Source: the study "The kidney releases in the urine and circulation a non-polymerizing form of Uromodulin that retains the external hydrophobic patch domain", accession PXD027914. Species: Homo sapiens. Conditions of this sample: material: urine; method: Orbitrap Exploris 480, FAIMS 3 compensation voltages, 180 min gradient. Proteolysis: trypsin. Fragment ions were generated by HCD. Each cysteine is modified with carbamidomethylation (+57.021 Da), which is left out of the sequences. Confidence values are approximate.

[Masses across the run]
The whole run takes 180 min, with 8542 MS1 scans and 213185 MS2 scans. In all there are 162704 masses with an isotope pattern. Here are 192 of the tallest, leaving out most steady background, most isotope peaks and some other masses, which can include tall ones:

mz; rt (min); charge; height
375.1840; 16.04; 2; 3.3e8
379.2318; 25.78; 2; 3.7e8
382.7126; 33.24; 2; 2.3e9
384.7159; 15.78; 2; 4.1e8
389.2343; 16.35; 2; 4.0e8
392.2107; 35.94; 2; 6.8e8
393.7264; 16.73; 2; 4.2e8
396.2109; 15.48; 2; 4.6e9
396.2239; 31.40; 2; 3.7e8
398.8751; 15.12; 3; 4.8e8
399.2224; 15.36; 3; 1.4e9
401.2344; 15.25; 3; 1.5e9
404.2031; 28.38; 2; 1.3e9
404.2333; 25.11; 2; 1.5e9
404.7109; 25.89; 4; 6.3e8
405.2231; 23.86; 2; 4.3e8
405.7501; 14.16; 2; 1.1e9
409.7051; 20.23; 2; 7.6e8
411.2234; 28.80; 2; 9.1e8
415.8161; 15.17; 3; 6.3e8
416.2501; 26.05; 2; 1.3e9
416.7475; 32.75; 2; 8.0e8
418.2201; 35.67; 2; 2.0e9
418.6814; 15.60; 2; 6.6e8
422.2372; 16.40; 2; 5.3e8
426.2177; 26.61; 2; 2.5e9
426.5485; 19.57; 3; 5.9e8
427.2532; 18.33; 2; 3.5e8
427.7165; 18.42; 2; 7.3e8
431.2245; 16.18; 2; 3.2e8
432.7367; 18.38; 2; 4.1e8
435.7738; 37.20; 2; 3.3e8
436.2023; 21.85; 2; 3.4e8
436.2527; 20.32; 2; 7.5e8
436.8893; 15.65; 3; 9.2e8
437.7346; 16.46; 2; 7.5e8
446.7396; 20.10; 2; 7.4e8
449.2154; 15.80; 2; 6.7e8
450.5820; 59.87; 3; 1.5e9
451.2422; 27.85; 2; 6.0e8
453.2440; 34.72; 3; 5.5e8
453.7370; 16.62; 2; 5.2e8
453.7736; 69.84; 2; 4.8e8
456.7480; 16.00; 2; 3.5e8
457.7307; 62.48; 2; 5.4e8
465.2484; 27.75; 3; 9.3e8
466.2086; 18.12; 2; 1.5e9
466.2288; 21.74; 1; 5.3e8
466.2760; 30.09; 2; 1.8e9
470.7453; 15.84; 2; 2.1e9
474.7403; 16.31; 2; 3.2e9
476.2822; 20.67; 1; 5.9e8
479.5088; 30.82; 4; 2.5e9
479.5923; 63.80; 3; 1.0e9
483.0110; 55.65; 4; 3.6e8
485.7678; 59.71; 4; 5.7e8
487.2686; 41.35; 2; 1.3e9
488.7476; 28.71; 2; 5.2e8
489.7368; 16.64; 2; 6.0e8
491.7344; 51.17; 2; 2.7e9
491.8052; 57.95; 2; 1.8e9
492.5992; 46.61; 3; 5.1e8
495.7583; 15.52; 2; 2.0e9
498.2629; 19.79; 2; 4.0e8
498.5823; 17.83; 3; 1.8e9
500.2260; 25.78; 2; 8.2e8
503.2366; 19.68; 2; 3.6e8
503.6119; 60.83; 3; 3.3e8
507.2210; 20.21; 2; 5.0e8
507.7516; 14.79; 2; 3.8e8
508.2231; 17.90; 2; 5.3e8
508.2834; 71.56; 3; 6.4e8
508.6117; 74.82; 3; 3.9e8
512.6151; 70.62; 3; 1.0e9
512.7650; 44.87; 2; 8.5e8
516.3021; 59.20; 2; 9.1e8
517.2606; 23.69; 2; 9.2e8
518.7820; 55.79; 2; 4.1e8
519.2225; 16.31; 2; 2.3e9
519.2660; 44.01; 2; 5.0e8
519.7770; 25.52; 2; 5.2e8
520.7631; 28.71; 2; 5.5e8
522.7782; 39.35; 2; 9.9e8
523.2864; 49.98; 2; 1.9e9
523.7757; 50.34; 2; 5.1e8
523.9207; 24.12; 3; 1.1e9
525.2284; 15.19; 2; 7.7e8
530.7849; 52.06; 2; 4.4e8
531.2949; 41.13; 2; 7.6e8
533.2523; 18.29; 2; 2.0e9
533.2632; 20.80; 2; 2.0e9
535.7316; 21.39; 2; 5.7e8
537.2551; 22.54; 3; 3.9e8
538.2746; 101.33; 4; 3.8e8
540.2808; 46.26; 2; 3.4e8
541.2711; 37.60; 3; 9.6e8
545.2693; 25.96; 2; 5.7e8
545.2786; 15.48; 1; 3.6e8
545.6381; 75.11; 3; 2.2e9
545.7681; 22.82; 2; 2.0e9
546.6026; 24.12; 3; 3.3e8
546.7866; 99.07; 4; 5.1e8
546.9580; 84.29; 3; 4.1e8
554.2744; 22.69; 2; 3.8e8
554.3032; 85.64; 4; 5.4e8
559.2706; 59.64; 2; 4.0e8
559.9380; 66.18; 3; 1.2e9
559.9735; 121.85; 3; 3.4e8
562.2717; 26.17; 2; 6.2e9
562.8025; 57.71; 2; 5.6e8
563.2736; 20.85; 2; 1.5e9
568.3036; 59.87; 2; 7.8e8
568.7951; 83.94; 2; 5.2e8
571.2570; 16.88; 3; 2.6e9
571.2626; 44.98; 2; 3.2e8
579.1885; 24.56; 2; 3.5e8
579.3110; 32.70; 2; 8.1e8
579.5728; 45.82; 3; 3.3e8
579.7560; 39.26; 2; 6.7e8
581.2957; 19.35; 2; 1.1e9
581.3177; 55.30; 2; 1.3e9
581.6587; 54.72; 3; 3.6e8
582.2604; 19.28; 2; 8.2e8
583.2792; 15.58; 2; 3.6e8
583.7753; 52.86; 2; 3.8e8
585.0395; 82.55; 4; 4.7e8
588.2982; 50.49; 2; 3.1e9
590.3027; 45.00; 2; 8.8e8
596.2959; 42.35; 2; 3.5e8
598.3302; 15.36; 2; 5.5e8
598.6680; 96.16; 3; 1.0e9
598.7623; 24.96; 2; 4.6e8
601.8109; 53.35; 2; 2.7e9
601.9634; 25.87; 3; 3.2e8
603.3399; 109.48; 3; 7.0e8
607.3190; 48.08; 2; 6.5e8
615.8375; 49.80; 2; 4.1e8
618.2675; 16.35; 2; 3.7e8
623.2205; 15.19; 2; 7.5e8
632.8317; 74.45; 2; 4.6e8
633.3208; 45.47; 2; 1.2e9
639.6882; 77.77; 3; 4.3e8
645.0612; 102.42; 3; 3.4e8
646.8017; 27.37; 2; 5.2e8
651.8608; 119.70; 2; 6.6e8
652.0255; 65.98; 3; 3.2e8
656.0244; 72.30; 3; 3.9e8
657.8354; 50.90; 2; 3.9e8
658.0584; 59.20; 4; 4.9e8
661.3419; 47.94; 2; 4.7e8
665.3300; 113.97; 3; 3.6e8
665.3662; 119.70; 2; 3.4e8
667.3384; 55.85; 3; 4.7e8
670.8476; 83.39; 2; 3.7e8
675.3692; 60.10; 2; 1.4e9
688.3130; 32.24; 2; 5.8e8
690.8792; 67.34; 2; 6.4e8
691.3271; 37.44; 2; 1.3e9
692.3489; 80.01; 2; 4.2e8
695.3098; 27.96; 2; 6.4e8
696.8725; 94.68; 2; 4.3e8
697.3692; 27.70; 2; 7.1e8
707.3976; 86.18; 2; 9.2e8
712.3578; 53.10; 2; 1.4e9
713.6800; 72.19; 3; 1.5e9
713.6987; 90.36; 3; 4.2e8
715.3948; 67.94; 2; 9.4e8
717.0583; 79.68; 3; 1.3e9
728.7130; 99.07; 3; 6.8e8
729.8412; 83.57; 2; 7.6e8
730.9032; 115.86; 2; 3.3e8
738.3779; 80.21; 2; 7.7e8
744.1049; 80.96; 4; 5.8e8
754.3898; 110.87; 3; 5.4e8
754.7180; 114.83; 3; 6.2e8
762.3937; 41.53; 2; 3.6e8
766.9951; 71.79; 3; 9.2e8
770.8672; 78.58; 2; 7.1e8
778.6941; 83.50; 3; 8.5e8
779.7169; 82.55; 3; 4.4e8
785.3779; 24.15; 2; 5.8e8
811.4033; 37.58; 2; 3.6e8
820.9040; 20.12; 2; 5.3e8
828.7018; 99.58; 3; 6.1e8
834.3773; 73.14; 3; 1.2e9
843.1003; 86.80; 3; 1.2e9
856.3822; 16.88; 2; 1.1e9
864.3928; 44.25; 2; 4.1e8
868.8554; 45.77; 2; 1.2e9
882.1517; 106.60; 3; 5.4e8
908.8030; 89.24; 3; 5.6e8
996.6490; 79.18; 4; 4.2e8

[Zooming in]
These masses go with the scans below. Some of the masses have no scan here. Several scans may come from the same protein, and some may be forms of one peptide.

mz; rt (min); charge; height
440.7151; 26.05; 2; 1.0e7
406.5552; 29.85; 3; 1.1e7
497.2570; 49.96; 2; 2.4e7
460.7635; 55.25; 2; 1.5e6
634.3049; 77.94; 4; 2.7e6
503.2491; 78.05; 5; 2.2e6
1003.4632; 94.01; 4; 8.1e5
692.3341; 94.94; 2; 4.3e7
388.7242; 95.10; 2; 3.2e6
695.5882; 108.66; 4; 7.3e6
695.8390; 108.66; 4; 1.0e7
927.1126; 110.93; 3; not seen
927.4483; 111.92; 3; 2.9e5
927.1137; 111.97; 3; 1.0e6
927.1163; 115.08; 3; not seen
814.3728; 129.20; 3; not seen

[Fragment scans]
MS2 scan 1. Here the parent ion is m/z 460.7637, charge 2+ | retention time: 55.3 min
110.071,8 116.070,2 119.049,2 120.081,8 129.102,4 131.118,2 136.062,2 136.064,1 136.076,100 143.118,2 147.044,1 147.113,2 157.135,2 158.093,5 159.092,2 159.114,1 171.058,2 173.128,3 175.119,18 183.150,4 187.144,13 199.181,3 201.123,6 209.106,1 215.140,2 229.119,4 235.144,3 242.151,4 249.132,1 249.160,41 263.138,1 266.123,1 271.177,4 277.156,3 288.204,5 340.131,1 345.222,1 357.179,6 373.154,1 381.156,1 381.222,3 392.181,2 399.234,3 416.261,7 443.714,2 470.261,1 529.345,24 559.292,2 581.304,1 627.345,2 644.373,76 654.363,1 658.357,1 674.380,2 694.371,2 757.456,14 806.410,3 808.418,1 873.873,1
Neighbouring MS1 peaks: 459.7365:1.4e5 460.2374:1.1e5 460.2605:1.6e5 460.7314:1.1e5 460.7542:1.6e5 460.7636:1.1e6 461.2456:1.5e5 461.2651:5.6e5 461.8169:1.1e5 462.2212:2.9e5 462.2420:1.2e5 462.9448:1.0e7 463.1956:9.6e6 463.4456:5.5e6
Peptide: YIDIQLR
Conf.: confident, 99%
Not ruled out: none close
Fragment ions:
| m/z | ion |
|---|---|
| 136.076 | immonium Y |
| 644.373 | y5 |
| 249.160 | a2 |
| 529.345 | y4 |
| 175.119 | y1 |
| 757.456 | y6 |
| 416.261 | y3 |
| 201.123 | internal ID-CO |
| 357.179 | internal DIQ |
| 288.204 | y2 |
| 158.093 | y1-NH3 |
| 229.119 | internal ID |
| 271.177 | y2-NH3 |
| 242.151 | internal IQ |
| 399.234 | y3-NH3 |
| 277.156 | b2 |
| 627.345 | y5-NH3 |
| 392.181 | b3 |
| 470.261 | internal IDIQ |

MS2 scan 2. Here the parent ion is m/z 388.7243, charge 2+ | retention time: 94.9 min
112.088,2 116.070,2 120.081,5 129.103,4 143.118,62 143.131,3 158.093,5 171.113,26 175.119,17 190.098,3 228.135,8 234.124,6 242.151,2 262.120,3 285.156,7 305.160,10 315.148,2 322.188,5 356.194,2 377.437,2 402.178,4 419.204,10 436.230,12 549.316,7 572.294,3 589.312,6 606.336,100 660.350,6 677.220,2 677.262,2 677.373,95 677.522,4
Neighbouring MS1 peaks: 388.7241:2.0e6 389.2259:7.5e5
Peptide: VAGLNFR
Conf.: confident, 99%
Not ruled out: none close
Fragment ions:
| m/z | ion |
|---|---|
| 606.336 | y5 |
| 677.373 | y6 |
| 143.118 | a2 |
| 171.113 | b2 |
| 175.119 | y1 |
| 436.230 | y3 |
| 419.204 | y3-NH3 |
| 305.160 | y2-NH3 |
| 228.135 | b3 |
| 285.156 | internal GLN |
| 549.316 | y4 |
| 589.312 | y5-NH3 |
| 234.124 | internal NF-CO |
| 660.350 | y6-NH3 |
| 158.093 | y1-NH3 |
| 120.081 | immonium F |
| 322.188 | y2 |
| 262.120 | internal NF |
| 242.151 | internal AGL |
| 356.194 | internal AGLN |
| 112.088 | immonium R-NH3 |

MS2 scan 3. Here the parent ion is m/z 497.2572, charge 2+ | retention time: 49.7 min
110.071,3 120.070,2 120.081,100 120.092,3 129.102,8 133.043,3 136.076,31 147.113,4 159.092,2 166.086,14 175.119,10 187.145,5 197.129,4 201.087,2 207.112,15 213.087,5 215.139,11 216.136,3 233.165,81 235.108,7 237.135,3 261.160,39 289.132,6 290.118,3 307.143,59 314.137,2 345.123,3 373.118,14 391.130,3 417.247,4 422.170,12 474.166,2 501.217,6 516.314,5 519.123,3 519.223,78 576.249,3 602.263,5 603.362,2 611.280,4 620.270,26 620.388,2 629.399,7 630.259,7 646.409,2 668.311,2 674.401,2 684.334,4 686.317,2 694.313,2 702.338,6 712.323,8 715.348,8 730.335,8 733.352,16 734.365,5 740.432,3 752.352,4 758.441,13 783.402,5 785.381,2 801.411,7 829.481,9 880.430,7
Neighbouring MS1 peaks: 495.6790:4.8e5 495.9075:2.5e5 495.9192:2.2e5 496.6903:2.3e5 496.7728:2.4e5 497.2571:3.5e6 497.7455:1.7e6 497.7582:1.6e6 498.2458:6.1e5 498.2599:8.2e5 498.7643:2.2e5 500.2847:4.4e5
Peptide: LFLTPDCK
Conf.: confident, 99%
Not ruled out: none close
Fragment ions:
| m/z | ion |
|---|---|
| 120.081 | immonium F |
| 233.165 | a2 |
| 519.223 | y4 |
| 307.143 | y2 |
| 261.160 | b2 |
| 620.270 | y5 |
| 733.352 | y6 |
| 373.118 | internal PDC |
| 422.170 | y3 |
| 215.139 | internal LT |
| 715.348 | y6-H2O |
| 129.102 | y1-H2O |
| 880.430 | y7 |
| 501.217 | y4-H2O |
| 289.132 | y2-H2O |
| 213.087 | internal PD |
| 602.263 | y5-H2O |
| 187.145 | internal LT-CO |
| 147.113 | y1 |
| 197.129 | internal LT-H2O |
| 290.118 | y2-NH3 |
| 133.043 | immonium C(cam) |
| 314.137 | internal TPD |
| 474.166 | internal TPDC |

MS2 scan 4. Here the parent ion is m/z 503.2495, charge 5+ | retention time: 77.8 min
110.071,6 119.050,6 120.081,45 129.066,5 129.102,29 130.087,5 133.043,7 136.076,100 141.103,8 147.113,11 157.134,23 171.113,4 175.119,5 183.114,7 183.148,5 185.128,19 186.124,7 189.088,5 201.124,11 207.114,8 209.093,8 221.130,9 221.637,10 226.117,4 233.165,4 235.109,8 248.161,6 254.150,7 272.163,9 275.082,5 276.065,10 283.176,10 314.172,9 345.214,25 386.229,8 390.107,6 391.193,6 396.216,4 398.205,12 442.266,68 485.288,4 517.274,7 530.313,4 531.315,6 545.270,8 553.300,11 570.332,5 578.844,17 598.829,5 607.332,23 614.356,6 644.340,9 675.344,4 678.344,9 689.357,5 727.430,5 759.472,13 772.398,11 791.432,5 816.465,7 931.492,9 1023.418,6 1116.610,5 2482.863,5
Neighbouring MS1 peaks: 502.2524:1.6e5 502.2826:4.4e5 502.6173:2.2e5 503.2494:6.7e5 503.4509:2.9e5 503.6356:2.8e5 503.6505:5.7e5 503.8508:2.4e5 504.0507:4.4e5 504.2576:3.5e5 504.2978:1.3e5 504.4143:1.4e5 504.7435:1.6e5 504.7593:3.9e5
Peptide: IASFSQNCDIYPGKDFVQPPTK
Conf.: confident, 99%
Not ruled out: none close
Fragment ions:
| m/z | ion |
|---|---|
| 136.076 | immonium Y |
| 442.266 | y4 |
| 120.081 | immonium F |
| 129.102 | y1-H2O |
| 345.214 | y3 |
| 157.134 | a2 |
| 607.332 | y11²⁺ |
| 185.128 | b2 |
| 398.205 | internal PGKD |
| 147.113 | y1 |
| 553.300 | y5-NH3 |
| 283.176 | internal PGK |
| 276.065 | internal CD |
| 221.637 | y4²⁺ |
| 272.163 | b3 |
| 931.492 | y8 |
| 644.340 | internal PGKDFV |
| 235.109 | internal SF |
| 207.114 | internal SF-CO |
| 545.270 | internal PGKDF |
| 816.465 | y7 |
| 254.150 | b3-H2O |
| 186.124 | internal GK |
| 133.043 | immonium C(cam) |
| 248.161 | y2 |
| 1023.418 | b9 |
| 390.107 | internal NCD |
| 570.332 | y5 |
| 130.087 | y1-NH3 |
| 1116.610 | y10 |
| 275.082 | internal NC |
| 226.117 | internal QP |

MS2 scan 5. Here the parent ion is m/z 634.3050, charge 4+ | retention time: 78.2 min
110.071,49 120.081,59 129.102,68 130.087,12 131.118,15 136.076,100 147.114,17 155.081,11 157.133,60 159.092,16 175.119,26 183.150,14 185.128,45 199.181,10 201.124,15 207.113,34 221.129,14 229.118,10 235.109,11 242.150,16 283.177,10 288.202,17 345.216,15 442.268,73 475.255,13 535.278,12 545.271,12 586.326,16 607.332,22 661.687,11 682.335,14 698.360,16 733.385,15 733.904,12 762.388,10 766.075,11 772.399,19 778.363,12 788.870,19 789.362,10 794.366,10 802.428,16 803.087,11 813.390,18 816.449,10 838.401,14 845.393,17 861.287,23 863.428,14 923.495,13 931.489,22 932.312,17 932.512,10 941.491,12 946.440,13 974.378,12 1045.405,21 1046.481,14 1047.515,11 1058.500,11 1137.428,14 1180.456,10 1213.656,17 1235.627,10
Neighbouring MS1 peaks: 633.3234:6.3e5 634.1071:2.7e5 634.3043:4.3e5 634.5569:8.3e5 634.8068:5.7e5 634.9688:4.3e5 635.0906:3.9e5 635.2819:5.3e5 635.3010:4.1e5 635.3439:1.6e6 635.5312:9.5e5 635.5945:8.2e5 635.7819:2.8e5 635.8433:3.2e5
Peptide: IASFSQNCDIYPGKDFVQPPTK with a sodium ion in place of a proton (+21.982 Da) (unlocalised)
Conf.: possible, 40%
Not ruled out: none close
Fragment ions:
| m/z | ion |
|---|---|
| 136.076 | immonium Y |
| 442.268 | y4 |
| 129.102 | y1-H2O |
| 157.133 | a2 |
| 120.081 | immonium F |
| 185.128 | b2 |
| 931.489 | y8 |
| 607.332 | y11²⁺ |
| 1045.405 | b9 |
| 147.114 | y1 |
| 1213.656 | y11 |
| 345.216 | y3 |
| 545.271 | internal PGKDF |
| 130.087 | y1-NH3 |
| 1058.500 | y18²⁺ |
| 283.177 | internal PGK |
| 816.449 | y7 |

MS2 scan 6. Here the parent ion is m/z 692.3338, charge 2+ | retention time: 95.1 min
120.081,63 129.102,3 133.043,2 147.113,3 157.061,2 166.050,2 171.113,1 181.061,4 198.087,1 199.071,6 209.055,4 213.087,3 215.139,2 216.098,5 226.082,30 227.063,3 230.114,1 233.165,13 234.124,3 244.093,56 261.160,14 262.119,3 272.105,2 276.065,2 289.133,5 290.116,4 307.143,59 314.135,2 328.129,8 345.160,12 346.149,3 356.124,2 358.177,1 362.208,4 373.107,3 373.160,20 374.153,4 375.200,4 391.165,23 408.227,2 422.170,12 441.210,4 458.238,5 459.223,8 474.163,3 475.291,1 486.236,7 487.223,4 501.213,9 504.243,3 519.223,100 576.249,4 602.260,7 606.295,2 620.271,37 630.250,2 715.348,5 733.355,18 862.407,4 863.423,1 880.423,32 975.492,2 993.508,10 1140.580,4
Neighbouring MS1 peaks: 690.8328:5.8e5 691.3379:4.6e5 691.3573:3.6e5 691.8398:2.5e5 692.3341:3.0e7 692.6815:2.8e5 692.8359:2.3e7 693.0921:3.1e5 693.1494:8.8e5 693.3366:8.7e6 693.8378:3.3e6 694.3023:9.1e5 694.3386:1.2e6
Compared with scan 3, the neutral mass is about 390.15 Da heavier. The peaks in common include that scan's y1, y2, y3, y4, y5, y6 and y7.
Peptide: ENFLFLTPDCK
Conf.: confident, 99%
Not ruled out: none close
Fragment ions:
| m/z | ion |
|---|---|
| 519.223 | y4 |
| 120.081 | immonium F |
| 307.143 | y2 |
| 244.093 | b2 |
| 620.271 | y5 |
| 880.423 | y7 |
| 226.082 | b2-H2O |
| 391.165 | b3 |
| 733.355 | y6 |
| 261.160 | internal FL |
| 233.165 | internal FL-CO |
| 422.170 | y3 |
| 993.508 | y8 |
| 501.213 | y4-H2O |
| 602.260 | y5-H2O |
| 486.236 | b4-H2O |
| 216.098 | a2 |
| 289.133 | y2-H2O |
| 715.348 | y6-H2O |
| 362.208 | internal FLT |
| 290.116 | y2-NH3 |
| 862.407 | y7-H2O |
| 1140.580 | y9 |
| 375.200 | internal NFL |
| 487.223 | b4-NH3 |
| 213.087 | internal PD |
| 262.119 | internal NF |
| 129.102 | y1-H2O |
| 504.243 | b4 |
| 147.113 | y1 |
| 234.124 | internal NF-CO |
| 474.163 | internal TPDC |
| 227.063 | b2-NH3 |
| 133.043 | immonium C(cam) |
| 215.139 | internal LT |
| 314.135 | internal TPD |
| 408.227 | internal FLF |
| 276.065 | internal DC |
| 975.492 | y8-H2O |
| 475.291 | internal LFLT |
| 358.177 | y6-H2O²⁺ |

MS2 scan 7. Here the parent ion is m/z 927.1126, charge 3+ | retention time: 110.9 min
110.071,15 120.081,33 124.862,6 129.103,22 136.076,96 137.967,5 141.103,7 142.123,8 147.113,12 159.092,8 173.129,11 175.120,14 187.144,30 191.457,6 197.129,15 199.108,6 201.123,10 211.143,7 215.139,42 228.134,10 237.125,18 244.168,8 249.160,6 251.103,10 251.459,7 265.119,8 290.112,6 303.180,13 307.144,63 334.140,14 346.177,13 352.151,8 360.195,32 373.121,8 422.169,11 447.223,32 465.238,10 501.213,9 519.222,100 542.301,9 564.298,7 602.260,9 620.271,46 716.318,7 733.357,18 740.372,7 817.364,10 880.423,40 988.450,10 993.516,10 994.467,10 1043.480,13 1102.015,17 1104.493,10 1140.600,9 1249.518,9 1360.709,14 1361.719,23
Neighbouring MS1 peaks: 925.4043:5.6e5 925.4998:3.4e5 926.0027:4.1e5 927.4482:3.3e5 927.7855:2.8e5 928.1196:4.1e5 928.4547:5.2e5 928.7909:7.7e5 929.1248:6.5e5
Peptide: ITYSIVQTNCSKEN(deam)FLFLTPDCK
Conf.: possible, 45%
Not ruled out: ITYSIVQTN(deam)CSKENFLFLTPDCK [unlikely, 35%]; ITYSIVQ(deam)TNCSKENFLFLTPDCK [unlikely, 10%]
Fragment ions for the first candidate:
| m/z | ion |
|---|---|
| 519.222 | y4 |
| 136.076 | immonium Y |
| 307.144 | y2 |
| 620.271 | y5 |
| 215.139 | b2 |
| 880.423 | y7 |
| 120.081 | immonium F |
| 360.195 | b3-H2O |
| 447.223 | b4-H2O |
| 187.144 | a2 |
| 129.103 | y1-H2O |
| 237.125 | internal TY-CO |
| 733.357 | y6 |
| 197.129 | b2-H2O |
| 334.140 | internal TYS-H2O |
| 147.113 | y1 |
| 422.169 | y3 |
| 173.129 | internal SI-CO |
| 201.123 | internal SI |
| 251.103 | internal YS |
| 993.516 | y8 |
| 228.134 | internal VQ |
| 465.238 | b4 |
| 602.260 | y5-H2O |
| 501.213 | y4-H2O |
| 352.151 | internal TYS |
| 265.119 | internal TY |
| 199.108 | internal TP |

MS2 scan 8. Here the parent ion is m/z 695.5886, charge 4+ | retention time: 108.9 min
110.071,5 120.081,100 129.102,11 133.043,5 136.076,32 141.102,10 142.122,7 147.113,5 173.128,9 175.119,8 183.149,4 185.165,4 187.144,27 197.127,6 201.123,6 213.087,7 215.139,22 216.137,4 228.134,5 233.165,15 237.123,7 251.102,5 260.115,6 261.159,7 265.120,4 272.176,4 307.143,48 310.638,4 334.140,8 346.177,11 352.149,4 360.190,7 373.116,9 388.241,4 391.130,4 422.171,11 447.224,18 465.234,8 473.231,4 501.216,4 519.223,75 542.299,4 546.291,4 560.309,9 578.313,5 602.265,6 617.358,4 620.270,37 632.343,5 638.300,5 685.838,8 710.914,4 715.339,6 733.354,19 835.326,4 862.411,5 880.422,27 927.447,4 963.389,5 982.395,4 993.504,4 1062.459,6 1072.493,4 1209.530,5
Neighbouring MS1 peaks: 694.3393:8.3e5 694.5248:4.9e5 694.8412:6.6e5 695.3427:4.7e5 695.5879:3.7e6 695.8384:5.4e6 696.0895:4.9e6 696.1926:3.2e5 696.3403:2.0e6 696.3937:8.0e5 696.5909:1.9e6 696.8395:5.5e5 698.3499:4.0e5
Peptide: ITYSIVQTNCSKEN(deam)FLFLTPDCK
Conf.: possible, 40%
Not ruled out: ITYSIVQTN(deam)CSKENFLFLTPDCK [possible, 40%]; ITYSIVQ(deam)TNCSKENFLFLTPDCK [unlikely, 10%]
The doubt is over which residue is modified.
Fragment ions for the first candidate:
| m/z | ion |
|---|---|
| 120.081 | immonium F |
| 519.223 | y4 |
| 307.143 | y2 |
| 620.270 | y5 |
| 136.076 | immonium Y |
| 880.422 | y7 |
| 187.144 | a2 |
| 215.139 | b2 |
| 733.354 | y6 |
| 447.224 | b4-H2O |
| 233.165 | internal FL-CO |
| 422.171 | y3 |
| 129.102 | y1-H2O |
| 560.309 | b5-H2O |
| 373.116 | internal PDC |
| 173.128 | internal SI-CO |
| 465.234 | b4 |
| 334.140 | internal TYS-H2O |
| 237.123 | internal TY-CO |
| 261.159 | internal FL |
| 360.190 | b3-H2O |
| 213.087 | internal PD |
| 197.127 | b2-H2O |
| 602.265 | y5-H2O |
| 260.115 | y4²⁺ |
| 201.123 | internal SI |
| 715.339 | y6-H2O |
| 147.113 | y1 |
| 228.134 | internal VQ |
| 862.411 | y7-H2O |
| 251.102 | internal YS |
| 133.043 | immonium C(cam) |
| 578.313 | b5 |
| 310.638 | y5²⁺ |
| 265.120 | internal TY |
| 352.149 | internal TYS |
| 993.504 | y8 |
| 501.216 | y4-H2O |

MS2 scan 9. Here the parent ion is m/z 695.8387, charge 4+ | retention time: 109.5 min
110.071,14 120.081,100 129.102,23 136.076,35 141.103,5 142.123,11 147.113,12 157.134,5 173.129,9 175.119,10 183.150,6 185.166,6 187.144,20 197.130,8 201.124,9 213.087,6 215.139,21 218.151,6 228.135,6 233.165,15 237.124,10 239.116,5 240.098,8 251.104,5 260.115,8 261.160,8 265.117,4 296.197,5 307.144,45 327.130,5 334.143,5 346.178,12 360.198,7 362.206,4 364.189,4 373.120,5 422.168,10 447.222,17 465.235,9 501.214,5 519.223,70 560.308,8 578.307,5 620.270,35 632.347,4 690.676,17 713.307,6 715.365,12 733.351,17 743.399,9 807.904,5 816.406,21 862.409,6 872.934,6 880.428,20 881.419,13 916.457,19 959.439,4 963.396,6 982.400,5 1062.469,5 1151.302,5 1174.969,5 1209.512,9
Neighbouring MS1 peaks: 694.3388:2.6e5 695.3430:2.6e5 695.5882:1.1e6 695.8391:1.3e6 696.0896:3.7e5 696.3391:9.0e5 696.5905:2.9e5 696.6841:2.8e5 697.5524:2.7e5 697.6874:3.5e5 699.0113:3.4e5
Peptide: ITYSIVQTNCSKEN(deam)FLFLTPDCK selected as M+1
Conf.: possible, 45%
Not ruled out: ITYSIVQTN(deam)CSKENFLFLTPDCK selected as M+1 [unlikely, 35%]; ITYSIVQ(deam)TNCSKENFLFLTPDCK selected as M+1 [unlikely, 10%]
Fragment ions for the first candidate:
| m/z | ion |
|---|---|
| 120.081 | immonium F |
| 519.223 | y4 |
| 307.144 | y2 |
| 136.076 | immonium Y |
| 620.270 | y5 |
| 129.102 | y1-H2O |
| 215.139 | b2 |
| 187.144 | a2 |
| 880.428 | y7 |
| 447.222 | b4-H2O |
| 733.351 | y6 |
| 233.165 | internal FL-CO |
| 346.178 | internal YSI-H2O |
| 147.113 | y1 |
| 237.124 | internal TY-CO |
| 422.168 | y3 |
| 201.124 | internal SI |
| 173.129 | internal SI-CO |
| 465.235 | b4 |
| 197.130 | b2-H2O |
| 261.160 | internal FL |
| 260.115 | y4²⁺ |
| 560.308 | b5-H2O |
| 862.409 | y7-H2O |
| 228.135 | internal VQ |
| 213.087 | internal PD |
| 373.120 | internal PDC |
| 501.214 | y4-H2O |
| 251.104 | internal YS |
| 364.189 | internal YSI |
| 265.117 | internal TY |
| 362.206 | internal FLT |

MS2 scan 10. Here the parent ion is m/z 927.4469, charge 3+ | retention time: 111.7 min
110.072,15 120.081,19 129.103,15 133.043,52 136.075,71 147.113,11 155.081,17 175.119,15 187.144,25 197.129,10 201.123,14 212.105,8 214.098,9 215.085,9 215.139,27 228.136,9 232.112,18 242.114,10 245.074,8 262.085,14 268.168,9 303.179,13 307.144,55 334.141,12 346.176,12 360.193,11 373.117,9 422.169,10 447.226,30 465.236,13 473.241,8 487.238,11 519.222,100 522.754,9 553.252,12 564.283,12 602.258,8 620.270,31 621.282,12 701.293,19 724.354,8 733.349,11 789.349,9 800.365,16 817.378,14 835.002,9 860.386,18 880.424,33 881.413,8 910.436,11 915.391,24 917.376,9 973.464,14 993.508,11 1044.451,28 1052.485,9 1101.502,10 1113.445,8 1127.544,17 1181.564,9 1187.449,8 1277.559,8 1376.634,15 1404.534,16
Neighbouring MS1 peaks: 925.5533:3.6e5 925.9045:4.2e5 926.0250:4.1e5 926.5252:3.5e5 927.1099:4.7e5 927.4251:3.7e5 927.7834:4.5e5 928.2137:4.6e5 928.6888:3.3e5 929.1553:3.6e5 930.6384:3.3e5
Peptide: ITYSIVQTNCSKEN(deam)FLFLTPDCK selected as M+1
Conf.: possible, 55%
Not ruled out: ITYSIVQ(deam)TNCSKENFLFLTPDCK selected as M+1 [unlikely, 20%]; ITYSIVQTN(deam)CSKEN(deam)FLFLTPDCK [unlikely, 10%]
Fragment ions for the first candidate:
| m/z | ion |
|---|---|
| 519.222 | y4 |
| 136.075 | immonium Y |
| 307.144 | y2 |
| 133.043 | immonium C(cam) |
| 880.424 | y7 |
| 620.270 | y5 |
| 447.226 | b4-H2O |
| 215.139 | b2 |
| 187.144 | a2 |
| 120.081 | immonium F |
| 129.103 | y1-H2O |
| 201.123 | internal SI |
| 465.236 | b4 |
| 733.349 | y6 |
| 993.508 | y8 |
| 360.193 | b3-H2O |
| 147.113 | y1 |
| 197.129 | b2-H2O |
| 422.169 | y3 |
| 373.117 | internal PDC |
| 228.136 | internal VQ |
| 602.258 | y5-H2O |

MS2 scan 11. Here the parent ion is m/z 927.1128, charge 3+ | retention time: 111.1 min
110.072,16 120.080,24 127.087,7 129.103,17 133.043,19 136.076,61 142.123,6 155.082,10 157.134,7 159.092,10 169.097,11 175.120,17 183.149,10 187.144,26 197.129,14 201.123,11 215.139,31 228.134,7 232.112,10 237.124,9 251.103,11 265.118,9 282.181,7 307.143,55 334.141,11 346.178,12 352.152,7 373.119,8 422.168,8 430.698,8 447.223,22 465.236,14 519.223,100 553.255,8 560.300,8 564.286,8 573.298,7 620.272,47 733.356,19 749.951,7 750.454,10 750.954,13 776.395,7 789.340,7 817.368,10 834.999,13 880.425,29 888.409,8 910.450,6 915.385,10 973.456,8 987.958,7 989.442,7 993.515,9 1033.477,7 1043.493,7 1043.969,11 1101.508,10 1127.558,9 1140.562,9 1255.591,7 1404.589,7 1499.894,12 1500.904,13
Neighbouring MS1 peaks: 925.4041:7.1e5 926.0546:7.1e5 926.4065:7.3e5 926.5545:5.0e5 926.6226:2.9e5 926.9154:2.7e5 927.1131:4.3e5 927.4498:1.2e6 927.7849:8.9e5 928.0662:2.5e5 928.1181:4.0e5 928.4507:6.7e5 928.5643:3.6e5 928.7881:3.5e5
Against scan 6, the neutral mass is about 1395.66 Da heavier. Shared peaks include that scan's y2, y3, y4, y5, y6, y7, y8 and y9.
Peptide: ITYSIVQTNCSKEN(deam)FLFLTPDCK
Conf.: probable, 85%
Not ruled out: ITYSIVQTN(deam)CSKENFLFLTPDCK [unlikely, 15%]
The doubt is over which residue is modified.
Fragment ions for the first candidate:
| m/z | ion |
|---|---|
| 519.223 | y4 |
| 136.076 | immonium Y |
| 307.143 | y2 |
| 620.272 | y5 |
| 215.139 | b2 |
| 880.425 | y7 |
| 187.144 | a2 |
| 120.080 | immonium F |
| 447.223 | b4-H2O |
| 733.356 | y6 |
| 133.043 | immonium C(cam) |
| 129.103 | y1-H2O |
| 465.236 | b4 |
| 197.129 | b2-H2O |
| 251.103 | internal YS |
| 201.123 | internal SI |
| 334.141 | internal TYS-H2O |
| 1101.508 | y18²⁺ |
| 237.124 | internal TY-CO |
| 265.118 | internal TY |
| 993.515 | y8 |
| 1140.562 | y9 |
| 373.119 | internal PDC |
| 560.300 | b5-H2O |
| 422.168 | y3 |
| 352.152 | internal TYS |
| 987.958 | y16²⁺ |
| 1255.591 | y10 |
| 228.134 | internal VQ |

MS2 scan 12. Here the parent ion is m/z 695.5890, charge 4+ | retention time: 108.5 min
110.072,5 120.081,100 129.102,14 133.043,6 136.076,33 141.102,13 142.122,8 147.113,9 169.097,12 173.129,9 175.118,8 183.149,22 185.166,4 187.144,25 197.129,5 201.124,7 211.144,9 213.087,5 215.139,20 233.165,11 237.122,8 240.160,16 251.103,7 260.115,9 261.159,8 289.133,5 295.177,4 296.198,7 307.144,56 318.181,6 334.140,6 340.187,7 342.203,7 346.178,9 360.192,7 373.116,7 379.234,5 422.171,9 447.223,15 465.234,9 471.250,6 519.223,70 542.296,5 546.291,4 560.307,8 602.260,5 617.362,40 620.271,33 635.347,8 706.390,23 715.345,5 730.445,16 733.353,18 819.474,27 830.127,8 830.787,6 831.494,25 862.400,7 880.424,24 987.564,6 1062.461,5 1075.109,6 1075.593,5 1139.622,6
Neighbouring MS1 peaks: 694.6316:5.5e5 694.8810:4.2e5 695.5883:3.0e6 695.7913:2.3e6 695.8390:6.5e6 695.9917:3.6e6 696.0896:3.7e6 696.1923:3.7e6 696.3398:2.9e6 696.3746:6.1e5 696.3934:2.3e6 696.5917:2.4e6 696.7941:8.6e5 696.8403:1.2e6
Peptide: ITYSIVQTNCSKEN(deam)FLFLTPDCK
Conf.: possible, 40%
Not ruled out: ITYSIVQTN(deam)CSKENFLFLTPDCK [unlikely, 35%]; ITYSIVQ(deam)TNCSKENFLFLTPDCK [unlikely, 10%]
Fragment ions for the first candidate:
| m/z | ion |
|---|---|
| 120.081 | immonium F |
| 519.223 | y4 |
| 307.144 | y2 |
| 136.076 | immonium Y |
| 620.271 | y5 |
| 187.144 | a2 |
| 880.424 | y7 |
| 215.139 | b2 |
| 733.353 | y6 |
| 447.223 | b4-H2O |
| 129.102 | y1-H2O |
| 233.165 | internal FL-CO |
| 260.115 | y4²⁺ |
| 465.234 | b4 |
| 422.171 | y3 |
| 147.113 | y1 |
| 173.129 | internal SI-CO |
| 560.307 | b5-H2O |
| 261.159 | internal FL |
| 251.103 | internal YS |
| 201.124 | internal SI |
| 373.116 | internal PDC |
| 360.192 | b3-H2O |
| 133.043 | immonium C(cam) |
| 197.129 | b2-H2O |
| 715.345 | y6-H2O |
| 213.087 | internal PD |
| 602.260 | y5-H2O |
| 289.133 | y2-H2O |

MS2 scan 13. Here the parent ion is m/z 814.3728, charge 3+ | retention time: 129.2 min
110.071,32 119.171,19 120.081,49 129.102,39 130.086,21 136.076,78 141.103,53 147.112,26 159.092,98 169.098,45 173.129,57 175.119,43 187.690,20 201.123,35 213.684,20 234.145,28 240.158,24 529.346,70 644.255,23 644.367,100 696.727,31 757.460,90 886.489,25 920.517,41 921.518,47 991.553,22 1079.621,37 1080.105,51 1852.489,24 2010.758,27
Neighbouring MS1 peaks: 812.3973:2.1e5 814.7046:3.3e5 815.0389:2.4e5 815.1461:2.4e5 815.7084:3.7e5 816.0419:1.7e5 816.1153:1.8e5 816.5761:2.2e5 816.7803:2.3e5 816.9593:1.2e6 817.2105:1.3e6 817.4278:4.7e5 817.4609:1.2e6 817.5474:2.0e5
Relative to scan 1, this peptide measures about 1520.58 Da heavier. Recurring here: that scan's y1, y4, y5 and y6.
Peptide: SLWNGDTGECTDNAYIDIQLR
Conf.: probable, 90%
Not ruled out: none close
Fragment ions:
| m/z | ion |
|---|---|
| 644.367 | y5 |
| 159.092 | immonium W |
| 757.460 | y6 |
| 136.076 | immonium Y |
| 529.346 | y4 |
| 173.129 | a2 |
| 921.518 | y7 M+1 |
| 175.119 | y1 |
| 920.517 | y7 |
| 201.123 | b2 |
| 991.553 | y8 |

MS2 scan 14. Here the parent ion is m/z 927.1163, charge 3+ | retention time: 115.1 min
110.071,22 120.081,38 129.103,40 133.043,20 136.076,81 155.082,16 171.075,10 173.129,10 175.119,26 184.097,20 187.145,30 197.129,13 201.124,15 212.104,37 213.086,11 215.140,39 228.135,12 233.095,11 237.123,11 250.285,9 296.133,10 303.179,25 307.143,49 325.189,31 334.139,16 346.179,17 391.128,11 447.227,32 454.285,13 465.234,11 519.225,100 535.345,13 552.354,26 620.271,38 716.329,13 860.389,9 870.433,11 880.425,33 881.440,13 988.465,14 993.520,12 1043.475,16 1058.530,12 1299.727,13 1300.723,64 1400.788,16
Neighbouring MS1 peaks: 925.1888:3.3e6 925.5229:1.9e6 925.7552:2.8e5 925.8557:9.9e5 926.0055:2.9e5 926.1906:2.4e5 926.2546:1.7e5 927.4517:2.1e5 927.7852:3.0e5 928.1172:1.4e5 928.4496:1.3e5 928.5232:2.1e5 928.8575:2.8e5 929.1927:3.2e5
Peptide: ITYSIVQTNCSKEN(deam)FLFLTPDCK
Conf.: possible, 45%
Not ruled out: ITYSIVQTN(deam)CSKENFLFLTPDCK [unlikely, 35%]; ITYSIVQ(deam)TNCSKENFLFLTPDCK [unlikely, 10%]
Fragment ions for the first candidate:
| m/z | ion |
|---|---|
| 519.225 | y4 |
| 136.076 | immonium Y |
| 307.143 | y2 |
| 129.103 | y1-H2O |
| 215.140 | b2 |
| 620.271 | y5 |
| 120.081 | immonium F |
| 880.425 | y7 |
| 447.227 | b4-H2O |
| 187.145 | a2 |
| 133.043 | immonium C(cam) |
| 1043.475 | y17-NH3²⁺ |
| 201.124 | internal SI |
| 197.129 | b2-H2O |
| 716.329 | y6-NH3 |
| 228.135 | internal VQ |
| 465.234 | b4 |
| 213.086 | internal PD |
| 173.129 | internal SI-CO |

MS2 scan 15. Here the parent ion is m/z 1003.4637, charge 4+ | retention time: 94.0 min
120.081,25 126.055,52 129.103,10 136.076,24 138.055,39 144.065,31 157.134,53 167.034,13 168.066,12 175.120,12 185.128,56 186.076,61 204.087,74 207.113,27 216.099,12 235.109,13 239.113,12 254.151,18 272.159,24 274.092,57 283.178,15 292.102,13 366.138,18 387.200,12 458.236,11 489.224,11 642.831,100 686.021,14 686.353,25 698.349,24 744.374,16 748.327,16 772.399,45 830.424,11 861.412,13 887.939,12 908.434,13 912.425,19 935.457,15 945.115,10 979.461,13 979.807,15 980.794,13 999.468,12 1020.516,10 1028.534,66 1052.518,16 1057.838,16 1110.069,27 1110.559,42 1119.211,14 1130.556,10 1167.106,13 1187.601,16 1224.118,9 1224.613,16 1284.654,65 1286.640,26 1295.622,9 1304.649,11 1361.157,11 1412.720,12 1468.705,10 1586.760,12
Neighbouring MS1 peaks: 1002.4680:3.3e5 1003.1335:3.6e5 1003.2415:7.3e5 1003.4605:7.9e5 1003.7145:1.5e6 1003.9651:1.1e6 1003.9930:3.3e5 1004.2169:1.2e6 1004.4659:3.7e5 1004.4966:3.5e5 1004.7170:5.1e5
Peptide: no confident match

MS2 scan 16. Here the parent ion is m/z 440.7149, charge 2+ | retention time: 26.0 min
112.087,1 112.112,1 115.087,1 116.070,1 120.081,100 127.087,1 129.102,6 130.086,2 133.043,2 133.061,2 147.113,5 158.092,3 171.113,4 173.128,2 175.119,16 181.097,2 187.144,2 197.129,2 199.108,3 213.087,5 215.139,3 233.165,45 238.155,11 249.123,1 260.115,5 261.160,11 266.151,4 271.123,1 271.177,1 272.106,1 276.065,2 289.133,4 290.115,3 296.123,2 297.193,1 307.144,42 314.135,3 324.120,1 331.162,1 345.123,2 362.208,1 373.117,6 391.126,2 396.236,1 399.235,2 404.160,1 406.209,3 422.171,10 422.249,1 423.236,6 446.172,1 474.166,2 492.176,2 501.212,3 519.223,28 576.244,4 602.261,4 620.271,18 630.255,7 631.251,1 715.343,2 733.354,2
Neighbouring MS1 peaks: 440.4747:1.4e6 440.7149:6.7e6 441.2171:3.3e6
Relative to scan 3, this peptide measures about 113.08 Da lighter. The peaks in common include scan 3's y1, y2, y3, y4, y5 and y6.
Peptide: FLTPDCK
Conf.: confident, 99%
Not ruled out: none close
Fragment ions:
| m/z | ion |
|---|---|
| 120.081 | immonium F |
| 233.165 | a2 |
| 307.144 | y2 |
| 519.223 | y4 |
| 620.271 | y5 |
| 261.160 | b2 |
| 422.171 | y3 |
| 129.102 | y1-H2O |
| 373.117 | internal PDC |
| 213.087 | internal PD |
| 260.115 | y4²⁺ |
| 147.113 | y1 |
| 289.133 | y2-H2O |
| 602.261 | y5-H2O |
| 171.113 | internal TP-CO |
| 290.115 | y2-NH3 |
| 215.139 | internal LT |
| 501.212 | y4-H2O |
| 314.135 | internal TPD |
| 199.108 | internal TP |
| 133.043 | immonium C(cam) |
| 715.343 | y6-H2O |
| 474.166 | internal TPDC |
| 187.144 | internal LT-CO |
| 733.354 | y6 |
| 130.086 | y1-NH3 |
| 296.123 | internal TPD-H2O |
| 276.065 | internal DC |
| 181.097 | internal TP-H2O |
| 197.129 | internal LT-H2O |
| 362.208 | b3 |
| 404.160 | y3-H2O |

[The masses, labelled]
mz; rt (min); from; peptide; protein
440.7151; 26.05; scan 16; FLTPDCK; KNG1
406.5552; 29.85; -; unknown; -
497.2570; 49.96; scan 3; LFLTPDCK; KNG1
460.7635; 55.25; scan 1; YIDIQLR; KNG1
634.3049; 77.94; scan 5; IASFSQNCDIYPGKDFVQPPTK and a sodium ion in place of a proton (+21.982 Da), position not fixed by the fragments (only a guess); KNG1, if the peptide is right
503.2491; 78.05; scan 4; IASFSQNCDIYPGKDFVQPPTK; KNG1
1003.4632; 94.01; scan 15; unknown; -
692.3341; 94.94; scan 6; ENFLFLTPDCK; KNG1
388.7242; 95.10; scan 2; VAGLNFR; KNG1
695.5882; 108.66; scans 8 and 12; ITYSIVQTNCSKEN(deam)FLFLTPDCK (uncertain); KNG1
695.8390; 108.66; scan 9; ITYSIVQTNCSKEN(deam)FLFLTPDCK selected as M+1 (uncertain); KNG1
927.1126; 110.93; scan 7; ITYSIVQTNCSKEN(deam)FLFLTPDCK (uncertain); KNG1
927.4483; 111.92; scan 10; ITYSIVQTNCSKEN(deam)FLFLTPDCK selected as M+1 (modification uncertain); KNG1
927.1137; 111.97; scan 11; ITYSIVQTNCSKEN(deam)FLFLTPDCK (site uncertain); KNG1
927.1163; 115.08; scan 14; ITYSIVQTNCSKEN(deam)FLFLTPDCK (uncertain); KNG1
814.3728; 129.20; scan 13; SLWNGDTGECTDNAYIDIQLR; KNG1

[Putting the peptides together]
- Scans 1, 2, 3, 4, 6, 7, 8, 9, 10, 11, 12, 13, 14 and 16: 8 peptides of Kininogen-1 (KNG1, P01042). These scans cover residues 190-262 of its 644 residues. Scan 5 may belong here too.